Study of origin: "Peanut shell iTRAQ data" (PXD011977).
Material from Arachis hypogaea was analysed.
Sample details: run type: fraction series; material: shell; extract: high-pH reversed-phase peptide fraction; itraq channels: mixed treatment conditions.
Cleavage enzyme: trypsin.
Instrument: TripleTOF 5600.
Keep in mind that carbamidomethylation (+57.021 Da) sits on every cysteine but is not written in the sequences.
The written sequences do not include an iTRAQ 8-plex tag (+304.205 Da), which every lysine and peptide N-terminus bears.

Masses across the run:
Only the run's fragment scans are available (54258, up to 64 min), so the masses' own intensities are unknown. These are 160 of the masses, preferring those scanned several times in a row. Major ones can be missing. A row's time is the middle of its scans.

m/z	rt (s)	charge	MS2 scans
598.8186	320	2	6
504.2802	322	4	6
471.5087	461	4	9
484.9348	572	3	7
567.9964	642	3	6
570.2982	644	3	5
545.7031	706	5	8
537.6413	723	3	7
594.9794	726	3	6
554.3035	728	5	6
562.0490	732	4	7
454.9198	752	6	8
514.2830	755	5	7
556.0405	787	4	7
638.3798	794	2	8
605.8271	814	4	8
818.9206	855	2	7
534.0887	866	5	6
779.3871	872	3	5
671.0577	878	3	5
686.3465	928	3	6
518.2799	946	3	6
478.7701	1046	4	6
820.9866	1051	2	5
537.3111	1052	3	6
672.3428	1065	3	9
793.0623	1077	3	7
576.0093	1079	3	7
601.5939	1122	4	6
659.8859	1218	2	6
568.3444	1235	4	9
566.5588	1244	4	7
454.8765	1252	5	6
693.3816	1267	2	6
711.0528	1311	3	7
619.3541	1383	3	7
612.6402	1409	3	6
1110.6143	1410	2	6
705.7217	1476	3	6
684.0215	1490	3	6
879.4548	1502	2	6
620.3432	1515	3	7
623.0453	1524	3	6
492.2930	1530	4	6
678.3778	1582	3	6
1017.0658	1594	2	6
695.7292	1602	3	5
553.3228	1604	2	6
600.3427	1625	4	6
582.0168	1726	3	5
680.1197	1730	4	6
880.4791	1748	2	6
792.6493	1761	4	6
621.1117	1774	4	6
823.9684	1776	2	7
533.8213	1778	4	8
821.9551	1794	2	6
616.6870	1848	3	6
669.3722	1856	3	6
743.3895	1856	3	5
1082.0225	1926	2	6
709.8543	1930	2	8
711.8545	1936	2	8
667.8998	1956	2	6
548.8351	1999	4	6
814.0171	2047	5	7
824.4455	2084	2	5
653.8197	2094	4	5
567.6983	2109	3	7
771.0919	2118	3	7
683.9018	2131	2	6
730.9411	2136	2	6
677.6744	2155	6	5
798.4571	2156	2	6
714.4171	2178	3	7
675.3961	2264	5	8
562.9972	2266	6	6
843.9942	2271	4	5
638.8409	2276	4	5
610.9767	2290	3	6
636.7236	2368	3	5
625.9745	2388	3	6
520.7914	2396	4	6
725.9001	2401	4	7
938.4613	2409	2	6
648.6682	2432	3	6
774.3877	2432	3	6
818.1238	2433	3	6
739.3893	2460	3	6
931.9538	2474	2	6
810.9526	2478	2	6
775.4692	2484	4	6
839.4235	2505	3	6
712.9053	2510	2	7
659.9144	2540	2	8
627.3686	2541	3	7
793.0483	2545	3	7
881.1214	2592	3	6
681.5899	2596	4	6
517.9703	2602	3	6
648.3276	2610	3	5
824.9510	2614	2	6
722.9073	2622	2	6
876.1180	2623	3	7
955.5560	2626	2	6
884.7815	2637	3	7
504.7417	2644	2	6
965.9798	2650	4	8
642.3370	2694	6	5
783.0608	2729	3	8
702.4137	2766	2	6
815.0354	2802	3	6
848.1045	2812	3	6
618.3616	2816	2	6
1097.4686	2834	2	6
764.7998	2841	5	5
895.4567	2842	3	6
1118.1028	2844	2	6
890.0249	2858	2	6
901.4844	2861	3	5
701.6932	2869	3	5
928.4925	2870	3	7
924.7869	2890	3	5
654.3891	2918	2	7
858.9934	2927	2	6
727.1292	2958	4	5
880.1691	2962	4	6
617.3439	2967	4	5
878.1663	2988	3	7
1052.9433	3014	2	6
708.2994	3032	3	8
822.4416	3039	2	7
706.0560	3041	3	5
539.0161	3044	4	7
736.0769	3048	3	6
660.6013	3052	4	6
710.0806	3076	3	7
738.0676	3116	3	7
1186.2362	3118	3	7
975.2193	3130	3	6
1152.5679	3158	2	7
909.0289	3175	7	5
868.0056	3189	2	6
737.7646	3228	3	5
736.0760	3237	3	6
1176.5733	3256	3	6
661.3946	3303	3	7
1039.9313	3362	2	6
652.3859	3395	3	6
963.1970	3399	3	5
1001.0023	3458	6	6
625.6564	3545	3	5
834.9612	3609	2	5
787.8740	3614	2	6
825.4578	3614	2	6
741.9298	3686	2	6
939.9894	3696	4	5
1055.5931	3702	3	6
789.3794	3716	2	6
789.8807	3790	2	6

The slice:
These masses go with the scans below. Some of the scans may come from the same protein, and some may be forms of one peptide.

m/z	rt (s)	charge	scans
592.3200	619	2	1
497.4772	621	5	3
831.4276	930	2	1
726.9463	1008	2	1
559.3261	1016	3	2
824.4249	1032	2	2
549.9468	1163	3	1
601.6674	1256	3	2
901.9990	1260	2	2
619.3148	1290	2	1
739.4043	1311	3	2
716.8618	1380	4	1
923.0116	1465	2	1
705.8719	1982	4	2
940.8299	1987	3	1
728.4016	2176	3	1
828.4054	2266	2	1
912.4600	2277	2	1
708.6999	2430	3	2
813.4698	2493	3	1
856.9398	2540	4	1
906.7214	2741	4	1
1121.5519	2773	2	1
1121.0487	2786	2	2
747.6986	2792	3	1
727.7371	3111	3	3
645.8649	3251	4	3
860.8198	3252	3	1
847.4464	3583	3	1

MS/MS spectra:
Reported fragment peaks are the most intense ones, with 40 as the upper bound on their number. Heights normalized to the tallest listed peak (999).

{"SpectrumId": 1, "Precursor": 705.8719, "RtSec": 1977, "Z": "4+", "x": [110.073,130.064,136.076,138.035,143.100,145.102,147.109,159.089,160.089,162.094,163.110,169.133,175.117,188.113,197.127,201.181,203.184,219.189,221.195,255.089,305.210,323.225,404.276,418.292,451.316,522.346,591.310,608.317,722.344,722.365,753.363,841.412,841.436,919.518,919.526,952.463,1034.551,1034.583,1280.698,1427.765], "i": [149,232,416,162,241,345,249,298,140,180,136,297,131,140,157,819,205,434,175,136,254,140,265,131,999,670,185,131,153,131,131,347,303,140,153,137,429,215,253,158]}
Candidate: VFRPDN(+0.98)FVFGQSGAGNNWAK
Confidence: 0.40
Close rivals: another sequence or form [0.60]
Explained peaks:
  451.316 y1
  522.346 y2
  404.276 b1
  919.526 b5
  1034.551 b6
  591.310 b7^2+
  1280.698 b8
  1427.765 b9
  841.436 b12-18^2+
  159.089 Imm-W
  305.210 whole tag

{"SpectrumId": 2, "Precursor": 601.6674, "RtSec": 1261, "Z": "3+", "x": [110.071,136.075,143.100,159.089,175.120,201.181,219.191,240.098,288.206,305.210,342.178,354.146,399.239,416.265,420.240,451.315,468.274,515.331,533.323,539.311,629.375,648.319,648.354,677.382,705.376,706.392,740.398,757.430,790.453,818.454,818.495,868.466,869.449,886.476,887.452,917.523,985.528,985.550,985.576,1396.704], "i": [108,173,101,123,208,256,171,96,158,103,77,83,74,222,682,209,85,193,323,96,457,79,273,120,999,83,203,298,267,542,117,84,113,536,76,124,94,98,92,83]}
Candidate: DIN(+0.98)GLVEQNVQLR
Confidence: 0.99
Explained peaks:
  175.120 y1
  288.206 y2
  416.265 y3
  515.331 y4
  629.375 y5
  757.430 y6
  886.476 y7
  985.550 y8
  420.240 b1
  533.323 b2
  648.354 b3
  705.376 b4
  818.454 b5
  917.523 b6
  399.239 y3-17
  740.398 y6-17
  868.466 y7-18
  869.449 y7-17
  677.382 a4
  342.178 int(QNV)

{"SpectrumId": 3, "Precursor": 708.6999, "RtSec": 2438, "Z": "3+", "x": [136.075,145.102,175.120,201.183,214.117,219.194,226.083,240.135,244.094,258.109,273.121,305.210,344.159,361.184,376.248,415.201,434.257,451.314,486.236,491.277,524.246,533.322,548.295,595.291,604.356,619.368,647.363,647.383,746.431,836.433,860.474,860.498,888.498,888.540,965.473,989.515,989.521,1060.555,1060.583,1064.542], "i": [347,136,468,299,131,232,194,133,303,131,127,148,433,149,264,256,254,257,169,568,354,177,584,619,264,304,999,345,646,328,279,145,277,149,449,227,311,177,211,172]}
Candidate: ADGVVNEAVEQIAYADR
Confidence: 0.99
Explained peaks:
  175.120 y1
  361.184 y3
  524.246 y4
  595.291 y5
  836.433 y7
  965.473 y8
  1064.542 y9
  376.248 b1
  491.277 b2
  548.295 b3
  647.363 b4
  746.431 b5
  860.474 b6
  989.521 b7
  1060.555 b8
  273.121 y2-17
  344.159 y3-17
  619.368 a4
  214.117 int(VN)
  226.083 int(NE-18)
  244.094 int(NE)
  258.109 int(EQ)
  136.075 Imm-Y
  305.210 whole tag

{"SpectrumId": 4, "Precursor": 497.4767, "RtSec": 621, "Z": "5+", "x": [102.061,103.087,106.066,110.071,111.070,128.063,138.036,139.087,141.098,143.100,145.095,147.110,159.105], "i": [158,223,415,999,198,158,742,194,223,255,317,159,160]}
Candidate: no confident match

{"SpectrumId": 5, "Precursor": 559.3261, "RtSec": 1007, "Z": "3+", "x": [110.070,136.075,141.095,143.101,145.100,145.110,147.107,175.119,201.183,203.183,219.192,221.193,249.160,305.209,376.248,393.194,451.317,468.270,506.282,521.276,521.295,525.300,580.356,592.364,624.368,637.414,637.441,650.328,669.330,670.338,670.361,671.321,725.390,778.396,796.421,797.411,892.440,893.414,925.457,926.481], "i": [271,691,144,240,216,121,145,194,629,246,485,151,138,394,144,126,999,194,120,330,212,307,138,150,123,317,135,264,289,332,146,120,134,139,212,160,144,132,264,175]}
Candidate: YGVGDELSVK selected as M+1
Confidence: 0.99
Explained peaks:
  451.317 y1
  637.414 y3
  468.270 b1
  525.300 b2
  624.368 b3
  796.421 b5
  925.457 b6
  778.396 b5-18
  136.075 Imm-Y

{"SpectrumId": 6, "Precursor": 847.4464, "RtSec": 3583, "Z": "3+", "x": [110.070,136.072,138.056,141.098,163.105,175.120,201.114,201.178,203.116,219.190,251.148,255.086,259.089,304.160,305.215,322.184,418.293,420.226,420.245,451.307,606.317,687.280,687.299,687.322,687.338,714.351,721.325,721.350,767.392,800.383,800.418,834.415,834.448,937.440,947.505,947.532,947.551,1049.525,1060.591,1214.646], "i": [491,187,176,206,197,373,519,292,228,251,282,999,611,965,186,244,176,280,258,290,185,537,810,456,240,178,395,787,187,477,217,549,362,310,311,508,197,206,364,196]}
Candidate: DWDILIMDALLHLPGNDER
Confidence: 0.99
Explained peaks:
  175.120 y1
  304.160 y2
  687.299 y6
  800.383 y7
  937.440 y8
  420.245 b1
  606.317 b2
  721.350 b3
  834.415 b4
  947.505 b5
  1060.591 b6
  251.148 int(LH)
  110.070 Imm-H

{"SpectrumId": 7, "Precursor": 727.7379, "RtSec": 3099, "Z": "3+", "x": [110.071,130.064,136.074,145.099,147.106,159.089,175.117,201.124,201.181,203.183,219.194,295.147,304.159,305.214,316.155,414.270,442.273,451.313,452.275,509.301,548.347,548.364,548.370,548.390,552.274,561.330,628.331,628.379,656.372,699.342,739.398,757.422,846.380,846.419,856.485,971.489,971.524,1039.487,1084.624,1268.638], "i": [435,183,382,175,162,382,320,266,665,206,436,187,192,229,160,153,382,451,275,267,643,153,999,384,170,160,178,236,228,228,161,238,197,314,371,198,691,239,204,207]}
Candidate: FGFTVDIDSFSIPK
Confidence: 0.99
Explained peaks:
  451.313 y1
  548.370 y2
  452.275 b1
  509.301 b2
  656.372 b3
  757.422 b4
  856.485 b5
  971.524 b6
  739.398 b4-18
  1268.638 b9-18
  628.379 a3
  305.214 whole tag

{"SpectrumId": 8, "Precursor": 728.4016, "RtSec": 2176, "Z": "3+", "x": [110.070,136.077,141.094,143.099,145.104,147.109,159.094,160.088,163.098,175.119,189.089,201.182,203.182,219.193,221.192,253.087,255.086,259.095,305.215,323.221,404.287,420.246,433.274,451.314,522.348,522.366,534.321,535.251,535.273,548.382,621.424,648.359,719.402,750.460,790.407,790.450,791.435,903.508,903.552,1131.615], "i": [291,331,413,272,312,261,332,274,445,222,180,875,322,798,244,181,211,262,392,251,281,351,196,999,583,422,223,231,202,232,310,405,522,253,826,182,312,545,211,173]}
Candidate: N(+0.98)DLAALIDSSQEVAK
Confidence: 0.99
Explained peaks:
  451.314 y1
  522.348 y2
  621.424 y3
  750.460 y4
  420.246 b1
  535.273 b2
  648.359 b3
  719.402 b4
  903.508 b6
  1131.615 b8
  305.215 whole tag

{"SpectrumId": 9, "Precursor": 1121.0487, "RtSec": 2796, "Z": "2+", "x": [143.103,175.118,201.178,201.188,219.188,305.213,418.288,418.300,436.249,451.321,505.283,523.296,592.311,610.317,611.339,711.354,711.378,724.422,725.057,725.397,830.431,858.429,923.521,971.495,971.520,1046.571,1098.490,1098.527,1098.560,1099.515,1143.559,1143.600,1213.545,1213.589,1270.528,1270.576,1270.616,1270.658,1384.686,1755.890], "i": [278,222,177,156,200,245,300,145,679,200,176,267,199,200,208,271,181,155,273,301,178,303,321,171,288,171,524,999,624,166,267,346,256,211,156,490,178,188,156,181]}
Candidate: M(+15.99)ASTFIGN(+0.98)STSIQEMFR
Confidence: 0.85
Close rivals: another sequence or form [0.15]
Explained peaks:
  175.118 y1
  1098.527 y9
  1213.545 y10
  1270.576 y11
  610.317 b3
  711.354 b4
  858.429 b5
  971.520 b6
  1143.559 b8
  592.311 b3-18
  830.431 a5
  305.213 whole tag

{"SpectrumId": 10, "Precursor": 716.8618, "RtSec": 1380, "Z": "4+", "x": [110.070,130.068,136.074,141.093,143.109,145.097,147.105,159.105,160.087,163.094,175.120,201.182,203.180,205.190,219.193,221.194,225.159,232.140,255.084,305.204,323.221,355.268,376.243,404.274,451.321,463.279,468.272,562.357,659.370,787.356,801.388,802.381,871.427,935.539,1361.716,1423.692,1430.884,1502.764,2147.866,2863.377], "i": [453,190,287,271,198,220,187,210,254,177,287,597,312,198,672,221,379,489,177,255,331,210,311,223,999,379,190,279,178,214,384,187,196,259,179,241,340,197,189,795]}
Candidate: ASVQTMSNHTDQVWGVAFRPDGR selected as M+1
Confidence: 0.75
Close rivals: ASVQTMSN(+0.98)HTDQVWGVAFRPDGR [0.05]; another sequence or form [0.20]
The 1 Da shift has two readings: isotope or deamidation.
Explained peaks under the best match:
  175.120 y1
  232.140 y2
  1502.764 y13
  376.243 b1
  463.279 b2
  562.357 b3
  801.388 y7-17
  110.070 Imm-H

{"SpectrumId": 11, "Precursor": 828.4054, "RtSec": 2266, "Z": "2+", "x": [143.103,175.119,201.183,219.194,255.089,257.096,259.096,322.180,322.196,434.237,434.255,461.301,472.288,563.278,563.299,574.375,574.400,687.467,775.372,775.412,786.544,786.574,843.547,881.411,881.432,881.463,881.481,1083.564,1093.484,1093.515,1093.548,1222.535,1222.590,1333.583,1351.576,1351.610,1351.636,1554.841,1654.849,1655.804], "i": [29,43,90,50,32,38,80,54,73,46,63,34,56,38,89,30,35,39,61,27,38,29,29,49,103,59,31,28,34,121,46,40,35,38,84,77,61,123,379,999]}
Candidate: EEPDWMLEFR
Confidence: 0.90
Explained peaks:
  175.119 y1
  881.432 y6
  1093.515 y8
  434.255 b1
  563.299 b2
  775.372 b4
  1655.804 precursor

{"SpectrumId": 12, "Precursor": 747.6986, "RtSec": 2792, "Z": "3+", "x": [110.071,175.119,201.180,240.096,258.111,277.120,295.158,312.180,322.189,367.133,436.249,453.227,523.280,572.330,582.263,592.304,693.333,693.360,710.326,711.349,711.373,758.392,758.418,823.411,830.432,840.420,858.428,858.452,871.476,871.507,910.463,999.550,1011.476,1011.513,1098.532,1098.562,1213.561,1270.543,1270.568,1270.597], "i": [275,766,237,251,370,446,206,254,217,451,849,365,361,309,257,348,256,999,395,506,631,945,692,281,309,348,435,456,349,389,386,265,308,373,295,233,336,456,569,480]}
The same neutral mass as scan 9, in a different charge state and at about the same time. Shared peaks include scan 9's b5, y1, y9, y10 and y11.
Candidate: M(+15.99)ASTFIGN(+0.98)STSIQEMFR
Confidence: 0.95
Explained peaks:
  175.119 y1
  322.189 y2
  453.227 y3
  582.263 y4
  710.326 y5
  823.411 y6
  910.463 y7
  1011.476 y8
  1098.532 y9
  1213.561 y10
  1270.568 y11
  523.280 b2
  711.373 b4
  858.428 b5
  592.304 b3-18
  693.360 b4-18
  840.420 b5-18
  830.432 a5

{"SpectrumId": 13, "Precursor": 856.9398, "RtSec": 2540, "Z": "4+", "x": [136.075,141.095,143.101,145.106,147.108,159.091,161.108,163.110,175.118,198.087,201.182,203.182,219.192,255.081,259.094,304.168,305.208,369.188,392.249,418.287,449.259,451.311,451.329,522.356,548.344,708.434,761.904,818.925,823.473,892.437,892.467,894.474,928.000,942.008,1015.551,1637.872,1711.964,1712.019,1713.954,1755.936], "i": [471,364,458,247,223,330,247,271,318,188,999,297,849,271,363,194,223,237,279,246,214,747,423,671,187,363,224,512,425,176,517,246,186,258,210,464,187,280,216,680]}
Candidate: SGPYGQIFRPDNFVFGQSGAGNN(+0.98)WAK selected as M+1
Confidence: 0.60
Close rivals: SGPYGQIFRPDNFVFGQSGAGN(+0.98)N(+0.98)WAK [0.15]; SGPYGQIFRPDNFVFGQSGAGN(+0.98)NWAK selected as M+1 [0.10]; another sequence or form [0.15]
The 1 Da shift has two readings: isotope or deamidation.
Explained peaks under the best match:
  451.311 y1
  522.356 y2
  708.434 y3
  823.473 y4
  392.249 b1
  449.259 b2
  894.474 b6
  761.904 b11^2+
  818.925 b12^2+
  892.467 b13^2+
  942.008 b14^2+
  304.168 int(VFG)
  369.188 int(RPD)
  136.075 Imm-Y
  159.091 Imm-W

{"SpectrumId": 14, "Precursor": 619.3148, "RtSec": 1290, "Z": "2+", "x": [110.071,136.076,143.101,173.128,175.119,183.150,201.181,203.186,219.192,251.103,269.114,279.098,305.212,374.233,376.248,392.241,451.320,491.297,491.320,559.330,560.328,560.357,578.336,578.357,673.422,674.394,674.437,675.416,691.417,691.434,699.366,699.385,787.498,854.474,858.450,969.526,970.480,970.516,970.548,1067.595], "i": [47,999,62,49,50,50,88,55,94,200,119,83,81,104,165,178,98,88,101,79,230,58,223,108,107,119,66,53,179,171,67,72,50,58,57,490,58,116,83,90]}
Candidate: SVSLYDYS
Confidence: 0.95
Explained peaks:
  269.114 y2
  392.241 b1
  491.320 b2
  578.336 b3
  691.434 b4
  969.526 b6
  251.103 y2-18
  560.328 b3-18
  673.422 b4-18
  279.098 int(YD)
  136.076 Imm-Y
  305.212 whole tag

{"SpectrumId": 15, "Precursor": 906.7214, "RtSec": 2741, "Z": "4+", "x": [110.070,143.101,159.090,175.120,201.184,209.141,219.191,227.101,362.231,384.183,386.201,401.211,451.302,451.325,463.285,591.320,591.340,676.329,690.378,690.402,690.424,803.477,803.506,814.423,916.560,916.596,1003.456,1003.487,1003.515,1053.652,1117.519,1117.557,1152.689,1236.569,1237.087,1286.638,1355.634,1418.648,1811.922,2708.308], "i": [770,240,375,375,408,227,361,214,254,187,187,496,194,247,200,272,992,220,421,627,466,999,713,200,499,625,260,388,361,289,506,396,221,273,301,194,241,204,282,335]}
Candidate: GTQVLIHVWTVGRDPEIWDNPTEFQPER
Confidence: 0.99
Explained peaks:
  175.120 y1
  401.211 y3
  676.329 y5
  1003.487 y8
  1117.519 y9
  1418.648 y11
  1236.569 y20^2+
  2708.308 y22
  362.231 b1
  463.285 b2
  591.340 b3
  690.402 b4
  803.506 b5
  916.560 b6
  1053.652 b7
  1152.689 b8
  384.183 y3-17
  227.101 int(PE)
  110.070 Imm-H
  159.090 Imm-W

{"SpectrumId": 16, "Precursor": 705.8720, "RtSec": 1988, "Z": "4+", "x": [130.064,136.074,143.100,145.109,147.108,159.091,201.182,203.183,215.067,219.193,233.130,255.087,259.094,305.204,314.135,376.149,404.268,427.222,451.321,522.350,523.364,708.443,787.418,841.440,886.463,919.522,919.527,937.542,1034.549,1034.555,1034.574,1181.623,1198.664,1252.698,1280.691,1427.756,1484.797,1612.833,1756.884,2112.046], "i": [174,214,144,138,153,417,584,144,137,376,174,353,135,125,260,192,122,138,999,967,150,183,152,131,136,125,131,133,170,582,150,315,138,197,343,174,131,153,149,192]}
Candidate: VFRPDN(+0.98)FVFGQSGAGNNWAK
Confidence: 0.98
Explained peaks:
  451.321 y1
  522.350 y2
  708.443 y3
  919.527 b5
  1034.555 b6
  1181.623 b7
  1280.691 b8
  1427.756 b9
  1484.797 b10
  1612.833 b11
  1756.884 b13
  841.440 b12-18^2+
  523.364 a2
  1252.698 a8
  159.091 Imm-W

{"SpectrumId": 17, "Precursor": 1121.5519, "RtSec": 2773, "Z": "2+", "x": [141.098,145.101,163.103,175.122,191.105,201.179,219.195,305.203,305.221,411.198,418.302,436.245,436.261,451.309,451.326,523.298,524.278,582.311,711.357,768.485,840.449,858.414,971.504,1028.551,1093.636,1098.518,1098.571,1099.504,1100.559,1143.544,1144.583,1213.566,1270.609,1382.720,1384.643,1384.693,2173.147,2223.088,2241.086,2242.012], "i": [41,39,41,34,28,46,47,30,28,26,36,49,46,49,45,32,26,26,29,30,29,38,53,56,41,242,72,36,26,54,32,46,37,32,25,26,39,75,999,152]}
Candidate: M(+15.99)ASTFIGN(+0.98)STSIQEMFR selected as M+1
Confidence: 0.50
Close rivals: MSSTFIGNSTSIQEMFR selected as M+2 [0.15]; another sequence or form [0.35]
Explained peaks under the best match:
  175.122 y1
  1098.518 y9
  1213.566 y10
  711.357 b4
  858.414 b5
  971.504 b6
  1028.551 b7
  1143.544 b8
  582.311 a3

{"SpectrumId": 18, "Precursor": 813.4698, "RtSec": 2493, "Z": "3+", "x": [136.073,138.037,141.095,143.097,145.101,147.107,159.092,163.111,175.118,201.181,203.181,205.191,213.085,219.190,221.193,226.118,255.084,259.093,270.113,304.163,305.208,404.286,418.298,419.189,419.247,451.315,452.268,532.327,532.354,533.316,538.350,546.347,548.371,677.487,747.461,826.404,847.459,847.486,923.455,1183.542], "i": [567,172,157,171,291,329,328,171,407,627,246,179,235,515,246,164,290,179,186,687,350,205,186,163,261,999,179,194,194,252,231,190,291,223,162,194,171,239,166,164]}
Candidate: NLLSDLANSNNTTVLLK
Confidence: 0.90
Explained peaks:
  451.315 y1
  677.487 y3
  419.247 b1
  847.486 b5

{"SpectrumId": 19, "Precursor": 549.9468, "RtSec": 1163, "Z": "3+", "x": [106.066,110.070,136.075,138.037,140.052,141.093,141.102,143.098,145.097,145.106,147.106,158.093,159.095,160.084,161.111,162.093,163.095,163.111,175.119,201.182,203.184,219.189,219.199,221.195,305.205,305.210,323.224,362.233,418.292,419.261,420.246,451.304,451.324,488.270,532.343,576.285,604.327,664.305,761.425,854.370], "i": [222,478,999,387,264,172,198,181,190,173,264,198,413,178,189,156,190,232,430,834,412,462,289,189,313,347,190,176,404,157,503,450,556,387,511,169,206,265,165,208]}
Candidate: INVYYN(+0.98)EASGGR
Confidence: 0.55
Close rivals: another sequence or form [0.45]
Explained peaks:
  175.119 y1
  576.285 y6
  854.370 y8
  418.292 b1
  532.343 b2
  158.093 y1-17
  136.075 Imm-Y

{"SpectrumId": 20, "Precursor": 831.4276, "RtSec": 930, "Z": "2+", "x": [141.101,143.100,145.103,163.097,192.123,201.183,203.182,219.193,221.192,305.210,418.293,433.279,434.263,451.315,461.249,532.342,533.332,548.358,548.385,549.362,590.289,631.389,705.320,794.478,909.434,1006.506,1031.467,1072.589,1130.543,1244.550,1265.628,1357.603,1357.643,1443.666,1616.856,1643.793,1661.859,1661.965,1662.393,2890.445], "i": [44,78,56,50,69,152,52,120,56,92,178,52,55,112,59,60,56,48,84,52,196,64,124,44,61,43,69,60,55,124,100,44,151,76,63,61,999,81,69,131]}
Candidate: INVYYN(+0.98)EATGGR
Confidence: 0.99
Explained peaks:
  461.249 y5
  590.289 y6
  705.320 y7
  1244.550 y11
  418.293 b1
  532.342 b2
  794.478 b4
  1661.859 precursor

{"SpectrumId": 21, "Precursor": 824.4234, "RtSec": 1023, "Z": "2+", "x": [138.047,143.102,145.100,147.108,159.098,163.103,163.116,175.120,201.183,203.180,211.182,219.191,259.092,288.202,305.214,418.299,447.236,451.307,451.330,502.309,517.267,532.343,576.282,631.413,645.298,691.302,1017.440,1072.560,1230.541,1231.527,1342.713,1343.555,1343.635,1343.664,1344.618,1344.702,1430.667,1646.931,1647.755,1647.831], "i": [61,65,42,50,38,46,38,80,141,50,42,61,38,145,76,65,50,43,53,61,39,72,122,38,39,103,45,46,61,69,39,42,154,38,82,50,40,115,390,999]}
Candidate: INVYYN(+0.98)EASGGR
Confidence: 0.99
Explained peaks:
  175.120 y1
  447.236 y5
  576.282 y6
  691.302 y7
  1017.440 y9
  1230.541 y11
  418.299 b1
  532.343 b2
  631.413 b3
  1072.560 b6
  1647.831 precursor
  305.214 whole tag

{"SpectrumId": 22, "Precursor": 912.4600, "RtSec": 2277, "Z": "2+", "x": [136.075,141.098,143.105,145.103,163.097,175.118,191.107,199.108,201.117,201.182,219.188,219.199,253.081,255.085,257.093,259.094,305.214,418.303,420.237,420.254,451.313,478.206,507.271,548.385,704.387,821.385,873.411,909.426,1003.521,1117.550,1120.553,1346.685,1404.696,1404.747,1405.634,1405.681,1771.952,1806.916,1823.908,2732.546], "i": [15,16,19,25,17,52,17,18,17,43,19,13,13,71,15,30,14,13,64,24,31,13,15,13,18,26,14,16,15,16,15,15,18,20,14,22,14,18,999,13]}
Candidate: DSAENLGELLMGDR
Confidence: 0.99
Explained peaks:
  175.118 y1
  478.206 y4
  704.387 y6
  1003.521 y9
  1117.550 y10
  1404.696 y13
  420.237 b1
  507.271 b2
  821.385 b5
  1120.553 b8
  1346.685 b10
  873.411 y8-17
  1823.908 precursor
  305.214 whole tag

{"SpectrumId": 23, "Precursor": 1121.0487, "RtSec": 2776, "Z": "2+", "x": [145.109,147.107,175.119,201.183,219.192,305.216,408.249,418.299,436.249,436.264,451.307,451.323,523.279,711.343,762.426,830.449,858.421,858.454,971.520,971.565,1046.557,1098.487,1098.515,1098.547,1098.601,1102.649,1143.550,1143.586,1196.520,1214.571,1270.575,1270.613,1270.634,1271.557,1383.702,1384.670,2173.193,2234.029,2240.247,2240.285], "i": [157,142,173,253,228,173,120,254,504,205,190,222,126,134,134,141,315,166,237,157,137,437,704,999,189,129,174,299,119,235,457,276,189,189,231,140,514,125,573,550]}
Same precursor as scan 9 and at about the same time. Shared peaks include scan 9's b5, b6, b8, y1, y9 and y11.
Candidate: M(+15.99)ASTFIGN(+0.98)STSIQEMFR
Confidence: 0.75
Close rivals: another sequence or form [0.25]
Explained peaks:
  175.119 y1
  1098.515 y9
  1270.575 y11
  523.279 b2
  858.421 b5
  971.520 b6
  1143.550 b8
  1196.520 y10-17

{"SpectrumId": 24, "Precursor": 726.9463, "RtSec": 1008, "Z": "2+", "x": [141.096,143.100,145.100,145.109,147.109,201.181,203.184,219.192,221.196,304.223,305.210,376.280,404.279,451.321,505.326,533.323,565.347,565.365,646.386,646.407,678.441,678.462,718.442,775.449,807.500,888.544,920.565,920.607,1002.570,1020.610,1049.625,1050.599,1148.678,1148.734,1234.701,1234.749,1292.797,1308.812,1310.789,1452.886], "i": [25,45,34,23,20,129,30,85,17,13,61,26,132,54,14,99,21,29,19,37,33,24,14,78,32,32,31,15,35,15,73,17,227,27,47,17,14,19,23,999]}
Candidate: VELELNK
Confidence: 0.99
Explained peaks:
  451.321 y1
  565.365 y2
  678.441 y3
  807.500 y4
  920.565 y5
  1049.625 y6
  404.279 b1
  533.323 b2
  646.407 b3
  775.449 b4
  888.544 b5
  1002.570 b6
  376.280 a1
  505.326 a2
  718.442 precursor-17^2+
  1452.886 precursor
  305.210 whole tag

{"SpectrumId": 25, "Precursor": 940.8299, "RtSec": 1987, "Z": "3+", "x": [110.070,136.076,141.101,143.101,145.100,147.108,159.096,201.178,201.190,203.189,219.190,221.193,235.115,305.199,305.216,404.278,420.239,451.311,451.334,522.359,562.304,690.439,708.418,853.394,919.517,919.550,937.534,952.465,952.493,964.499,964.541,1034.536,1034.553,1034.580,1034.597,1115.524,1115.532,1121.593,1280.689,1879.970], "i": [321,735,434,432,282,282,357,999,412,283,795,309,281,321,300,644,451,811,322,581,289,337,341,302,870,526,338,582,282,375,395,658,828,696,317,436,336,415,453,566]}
Same neutral mass as scan 16, in a different charge state and at about the same time. Recurring here: scan 16's b5, b6, b8, y1 and y2.
Candidate: VFRPDN(+0.98)FVFGQSGAGNNWAK
Confidence: 0.80
Close rivals: VFR(+0.98)PDNFVFGQSGAGNNWAK [0.05]; another sequence or form [0.15]
The peaks do not settle the modification site.
Explained peaks under the best match:
  451.311 y1
  522.359 y2
  708.418 y3
  1121.593 y8
  404.278 b1
  919.517 b5
  1034.553 b6
  1280.689 b8

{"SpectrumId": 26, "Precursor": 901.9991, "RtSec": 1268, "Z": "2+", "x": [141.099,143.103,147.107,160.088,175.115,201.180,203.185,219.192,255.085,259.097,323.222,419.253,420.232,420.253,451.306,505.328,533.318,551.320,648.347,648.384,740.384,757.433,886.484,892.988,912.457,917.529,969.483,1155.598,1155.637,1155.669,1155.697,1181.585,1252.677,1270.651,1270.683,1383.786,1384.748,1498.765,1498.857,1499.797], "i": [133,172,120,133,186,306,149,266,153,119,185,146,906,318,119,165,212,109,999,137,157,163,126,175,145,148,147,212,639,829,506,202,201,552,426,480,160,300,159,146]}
Candidate: DIN(+0.98)GLVEQNVQLR
Confidence: 0.50
Close rivals: another sequence or form [0.50]
Explained peaks:
  757.433 y6
  886.484 y7
  1155.637 y10
  1270.683 y11
  1383.786 y12
  420.232 b1
  533.318 b2
  648.347 b3
  917.529 b6
  1252.677 y11-18
  1270.651 b9-18
  1498.765 b11-17
  505.328 a2
  892.988 precursor-18^2+

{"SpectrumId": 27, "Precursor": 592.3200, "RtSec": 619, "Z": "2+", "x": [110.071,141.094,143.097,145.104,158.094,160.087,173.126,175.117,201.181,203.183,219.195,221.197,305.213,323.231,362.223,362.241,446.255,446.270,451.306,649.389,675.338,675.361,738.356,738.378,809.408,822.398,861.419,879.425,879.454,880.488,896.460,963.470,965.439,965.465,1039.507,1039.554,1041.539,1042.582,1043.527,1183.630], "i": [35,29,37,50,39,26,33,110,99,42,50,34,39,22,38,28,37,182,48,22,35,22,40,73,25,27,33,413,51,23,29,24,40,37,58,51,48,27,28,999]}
Candidate: GFGGDASLR
Confidence: 0.99
Explained peaks:
  175.117 y1
  446.270 y4
  675.338 y7
  822.398 y8
  362.241 b1
  738.378 b5
  809.408 b6
  158.094 y1-17
  1183.630 precursor
  305.213 whole tag

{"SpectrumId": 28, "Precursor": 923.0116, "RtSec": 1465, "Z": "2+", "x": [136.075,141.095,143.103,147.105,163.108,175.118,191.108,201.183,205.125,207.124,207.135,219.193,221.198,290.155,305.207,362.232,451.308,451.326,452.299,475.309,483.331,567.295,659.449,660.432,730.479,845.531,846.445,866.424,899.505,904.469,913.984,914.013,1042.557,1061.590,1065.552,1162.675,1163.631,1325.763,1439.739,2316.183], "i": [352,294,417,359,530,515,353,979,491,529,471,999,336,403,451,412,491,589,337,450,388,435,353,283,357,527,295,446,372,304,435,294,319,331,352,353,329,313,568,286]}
Candidate: TNYYITQQLIQR
Confidence: 0.90
Explained peaks:
  175.118 y1
  1162.675 y9
  1439.739 y11
  846.445 b4
  1042.557 b6-18
  914.013 precursor-18^2+
  136.075 Imm-Y

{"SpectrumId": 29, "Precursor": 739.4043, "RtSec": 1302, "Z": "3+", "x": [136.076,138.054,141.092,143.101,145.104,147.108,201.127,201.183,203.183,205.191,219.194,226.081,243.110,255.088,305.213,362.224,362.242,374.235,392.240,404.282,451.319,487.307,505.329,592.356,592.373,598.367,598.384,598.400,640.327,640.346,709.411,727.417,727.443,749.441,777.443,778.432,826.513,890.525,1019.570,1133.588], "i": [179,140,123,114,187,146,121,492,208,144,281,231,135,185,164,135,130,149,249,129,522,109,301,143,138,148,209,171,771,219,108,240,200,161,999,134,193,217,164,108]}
Candidate: SLSGQIENQEVEFK
Confidence: 0.99
Explained peaks:
  451.319 y1
  598.384 y2
  727.417 y3
  826.513 y4
  392.240 b1
  505.329 b2
  592.356 b3
  777.443 b5
  890.525 b6
  1019.570 b7
  709.411 y3-18
  749.441 a5
  305.213 whole tag

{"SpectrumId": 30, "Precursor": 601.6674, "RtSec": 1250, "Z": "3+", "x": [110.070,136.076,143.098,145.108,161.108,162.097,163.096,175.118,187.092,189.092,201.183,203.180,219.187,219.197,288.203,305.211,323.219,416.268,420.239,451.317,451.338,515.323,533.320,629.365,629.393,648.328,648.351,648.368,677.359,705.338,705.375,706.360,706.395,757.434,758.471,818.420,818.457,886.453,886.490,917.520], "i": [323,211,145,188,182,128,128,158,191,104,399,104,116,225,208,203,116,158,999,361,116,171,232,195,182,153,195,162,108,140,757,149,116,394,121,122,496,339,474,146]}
The same precursor as scan 2 and at about the same time. The peaks in common include that scan's b6, y1, y2, y3, y4, y5, y6 and y7.
Candidate: DIN(+0.98)GLVEQNVQLR
Confidence: 0.99
Explained peaks:
  175.118 y1
  288.203 y2
  416.268 y3
  515.323 y4
  629.365 y5
  757.434 y6
  886.490 y7
  420.239 b1
  533.320 b2
  648.351 b3
  705.375 b4
  818.457 b5
  917.520 b6
  305.211 whole tag

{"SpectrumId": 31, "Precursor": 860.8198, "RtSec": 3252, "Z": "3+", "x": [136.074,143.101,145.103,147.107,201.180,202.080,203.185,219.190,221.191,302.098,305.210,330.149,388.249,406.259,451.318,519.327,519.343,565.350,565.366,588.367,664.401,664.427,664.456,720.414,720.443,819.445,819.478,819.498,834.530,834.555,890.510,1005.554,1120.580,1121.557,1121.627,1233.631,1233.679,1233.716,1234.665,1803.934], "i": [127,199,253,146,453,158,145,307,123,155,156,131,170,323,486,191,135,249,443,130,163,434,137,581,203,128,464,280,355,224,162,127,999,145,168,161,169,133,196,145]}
Candidate: TLSNVADDLLNSAQGIVNK
Confidence: 0.99
Explained peaks:
  451.318 y1
  565.366 y2
  664.427 y3
  834.530 y5
  406.259 b1
  519.343 b2
  720.414 b4
  819.478 b5
  890.510 b6
  1005.554 b7
  1120.580 b8
  1233.679 b9
  1803.934 b15
  588.367 b3-18
  202.080 int(SN)
  302.098 int(ADD)
  305.210 whole tag

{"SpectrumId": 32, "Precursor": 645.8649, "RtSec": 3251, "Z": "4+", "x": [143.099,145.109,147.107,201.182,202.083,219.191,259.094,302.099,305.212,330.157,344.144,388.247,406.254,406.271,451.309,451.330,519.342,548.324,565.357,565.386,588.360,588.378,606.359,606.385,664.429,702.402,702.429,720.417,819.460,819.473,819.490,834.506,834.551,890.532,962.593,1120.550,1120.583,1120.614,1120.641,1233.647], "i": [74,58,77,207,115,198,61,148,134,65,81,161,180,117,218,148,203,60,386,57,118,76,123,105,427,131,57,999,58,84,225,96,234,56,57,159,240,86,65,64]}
Same neutral mass as scan 31, in a different charge state and at about the same time. Shared peaks include scan 31's b1, b2, b4, b5, b8, y2 and y3.
Candidate: TLSNVADDLLNSAQGIVNK
Confidence: 0.99
Explained peaks:
  565.357 y2
  664.429 y3
  834.551 y5
  962.593 y6
  1120.641 y8
  406.254 b1
  519.342 b2
  606.385 b3
  720.417 b4
  819.490 b5
  890.532 b6
  1120.583 b8
  1233.647 b9
  548.324 y2-17
  588.360 b3-18
  702.402 b4-18
  202.083 int(SN)
  302.099 int(ADD)
  344.144 int(DDL)
  305.212 whole tag

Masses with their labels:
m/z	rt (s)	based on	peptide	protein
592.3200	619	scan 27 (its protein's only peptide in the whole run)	GFGGDASLR	Aldehyde dehydrogenase (A0A445C9X6) (rests on one peptide)
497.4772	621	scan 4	no label	-
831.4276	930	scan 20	INVYYN(+0.98)EATGGR	a variant or close relative of Tubulin beta chain (A0A444XW61)
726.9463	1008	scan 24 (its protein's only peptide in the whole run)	VELELNK	Alpha/beta hydrolase fold-3 domain-containing protein (A0A444X1S9) (rests on one peptide)
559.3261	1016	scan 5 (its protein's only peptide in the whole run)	YGVGDELSVK selected as M+1	Major facilitator superfamily (MFS) profile domain-containing protein (A0A445AVP1) (rests on one peptide)
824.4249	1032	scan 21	INVYYN(+0.98)EASGGR	a variant or close relative of Tubulin beta chain (A0A444XW61)
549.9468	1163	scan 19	INVYYN(+0.98)EASGGR (uncertain)	a variant or close relative of Tubulin beta chain (A0A444XW61), if the peptide is right
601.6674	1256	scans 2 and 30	DIN(+0.98)GLVEQNVQLR	Uncharacterized protein (A0A445CRR2)
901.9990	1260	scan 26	DIN(+0.98)GLVEQNVQLR (only a guess)	Uncharacterized protein (A0A445CRR2), if the peptide is right
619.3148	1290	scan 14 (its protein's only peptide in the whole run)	SVSLYDYS	Uncharacterized protein (A0A444WP08) (rests on one peptide)
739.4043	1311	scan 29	SLSGQIENQEVEFK	Uncharacterized protein (A0A445CRR2)
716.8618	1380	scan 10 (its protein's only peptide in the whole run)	ASVQTMSNHTDQVWGVAFRPDGR selected as M+1 (uncertain)	Uncharacterized protein (A0A444WP08), if the peptide is right (rests on one peptide)
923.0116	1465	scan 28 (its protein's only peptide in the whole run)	TNYYITQQLIQR	Lunapark zinc ribbon domain-containing protein (A0A444YUP8) (rests on one peptide)
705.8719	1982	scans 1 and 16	VFRPDN(+0.98)FVFGQSGAGNNWAK	a variant or close relative of Tubulin beta chain (A0A444XW61)
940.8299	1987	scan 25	VFRPDN(+0.98)FVFGQSGAGNNWAK (site uncertain)	a variant or close relative of Tubulin beta chain (A0A444XW61)
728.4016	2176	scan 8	N(+0.98)DLAALIDSSQEVAK	Uncharacterized protein (A0A445CRR2)
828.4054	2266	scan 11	EEPDWMLEFR	Uncharacterized protein (A0A445CV56)
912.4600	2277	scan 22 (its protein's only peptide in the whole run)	DSAENLGELLMGDR	Major facilitator superfamily (MFS) profile domain-containing protein (A0A445AVP1) (rests on one peptide)
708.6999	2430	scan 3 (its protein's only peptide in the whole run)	ADGVVNEAVEQIAYADR	COBW domain-containing protein (A0A6B9VBU7) (rests on one peptide)
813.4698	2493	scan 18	NLLSDLANSNNTTVLLK	Flavonoid 3'-monooxygenase (A0A445BM96)
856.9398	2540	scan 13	SGPYGQIFRPDNFVFGQSGAGNN(+0.98)WAK selected as M+1 (uncertain)	Tubulin beta chain (A0A444XW61)
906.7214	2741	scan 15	GTQVLIHVWTVGRDPEIWDNPTEFQPER	Flavonoid 3'-monooxygenase (A0A445BM96)
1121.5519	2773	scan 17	M(+15.99)ASTFIGN(+0.98)STSIQEMFR selected as M+1 (uncertain)	Tubulin beta chain (A0A444XW61), if the peptide is right
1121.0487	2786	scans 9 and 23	M(+15.99)ASTFIGN(+0.98)STSIQEMFR	Tubulin beta chain (A0A444XW61)
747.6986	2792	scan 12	M(+15.99)ASTFIGN(+0.98)STSIQEMFR	Tubulin beta chain (A0A444XW61)
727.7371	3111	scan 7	FGFTVDIDSFSIPK	Uncharacterized protein (A0A445CV56)
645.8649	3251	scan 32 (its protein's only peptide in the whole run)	TLSNVADDLLNSAQGIVNK	BED-type domain-containing protein (A0A445EMG9) (rests on one peptide)
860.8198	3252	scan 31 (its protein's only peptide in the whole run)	TLSNVADDLLNSAQGIVNK	BED-type domain-containing protein (A0A445EMG9) (rests on one peptide)
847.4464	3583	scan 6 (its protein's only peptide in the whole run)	DWDILIMDALLHLPGNDER	Cytochrome oxidase assembly protein (A0A444YM77) (rests on one peptide)

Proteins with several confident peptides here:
- Scans 2, 8, 29 and 30: 3 peptides of Uncharacterized protein (Ahy_A06g028755, A0A445CRR2). These scans cover residues 570-582, 587-600 and 672-686 of its 2067 residues. Scan 26 may belong here too.
- Scans 5 and 22: 2 peptides of Major facilitator superfamily (MFS) profile domain-containing protein (Ahy_B01g055239, A0A445AVP1). These scans cover residues 34-43 and 72-85 of its 1295 residues.
- Scans 7 and 11: 2 peptides of Uncharacterized protein (Ahy_A06g030077, A0A445CV56). These scans cover residues 87-100 and 115-124 of its 550 residues.
- Scans 9, 12, 13, 16, 20, 21 and 25: 5 peptides of Tubulin beta chain (Ahy_B09g100240, A0A444XW61) or of its close relatives. Scans 1, 17, 19 and 23 may belong here too.
- Scans 15 and 18: 2 peptides of Flavonoid 3'-monooxygenase (Ahy_A09g045386, A0A445BM96). These scans cover residues 186-202 and 423-450 of its 540 residues.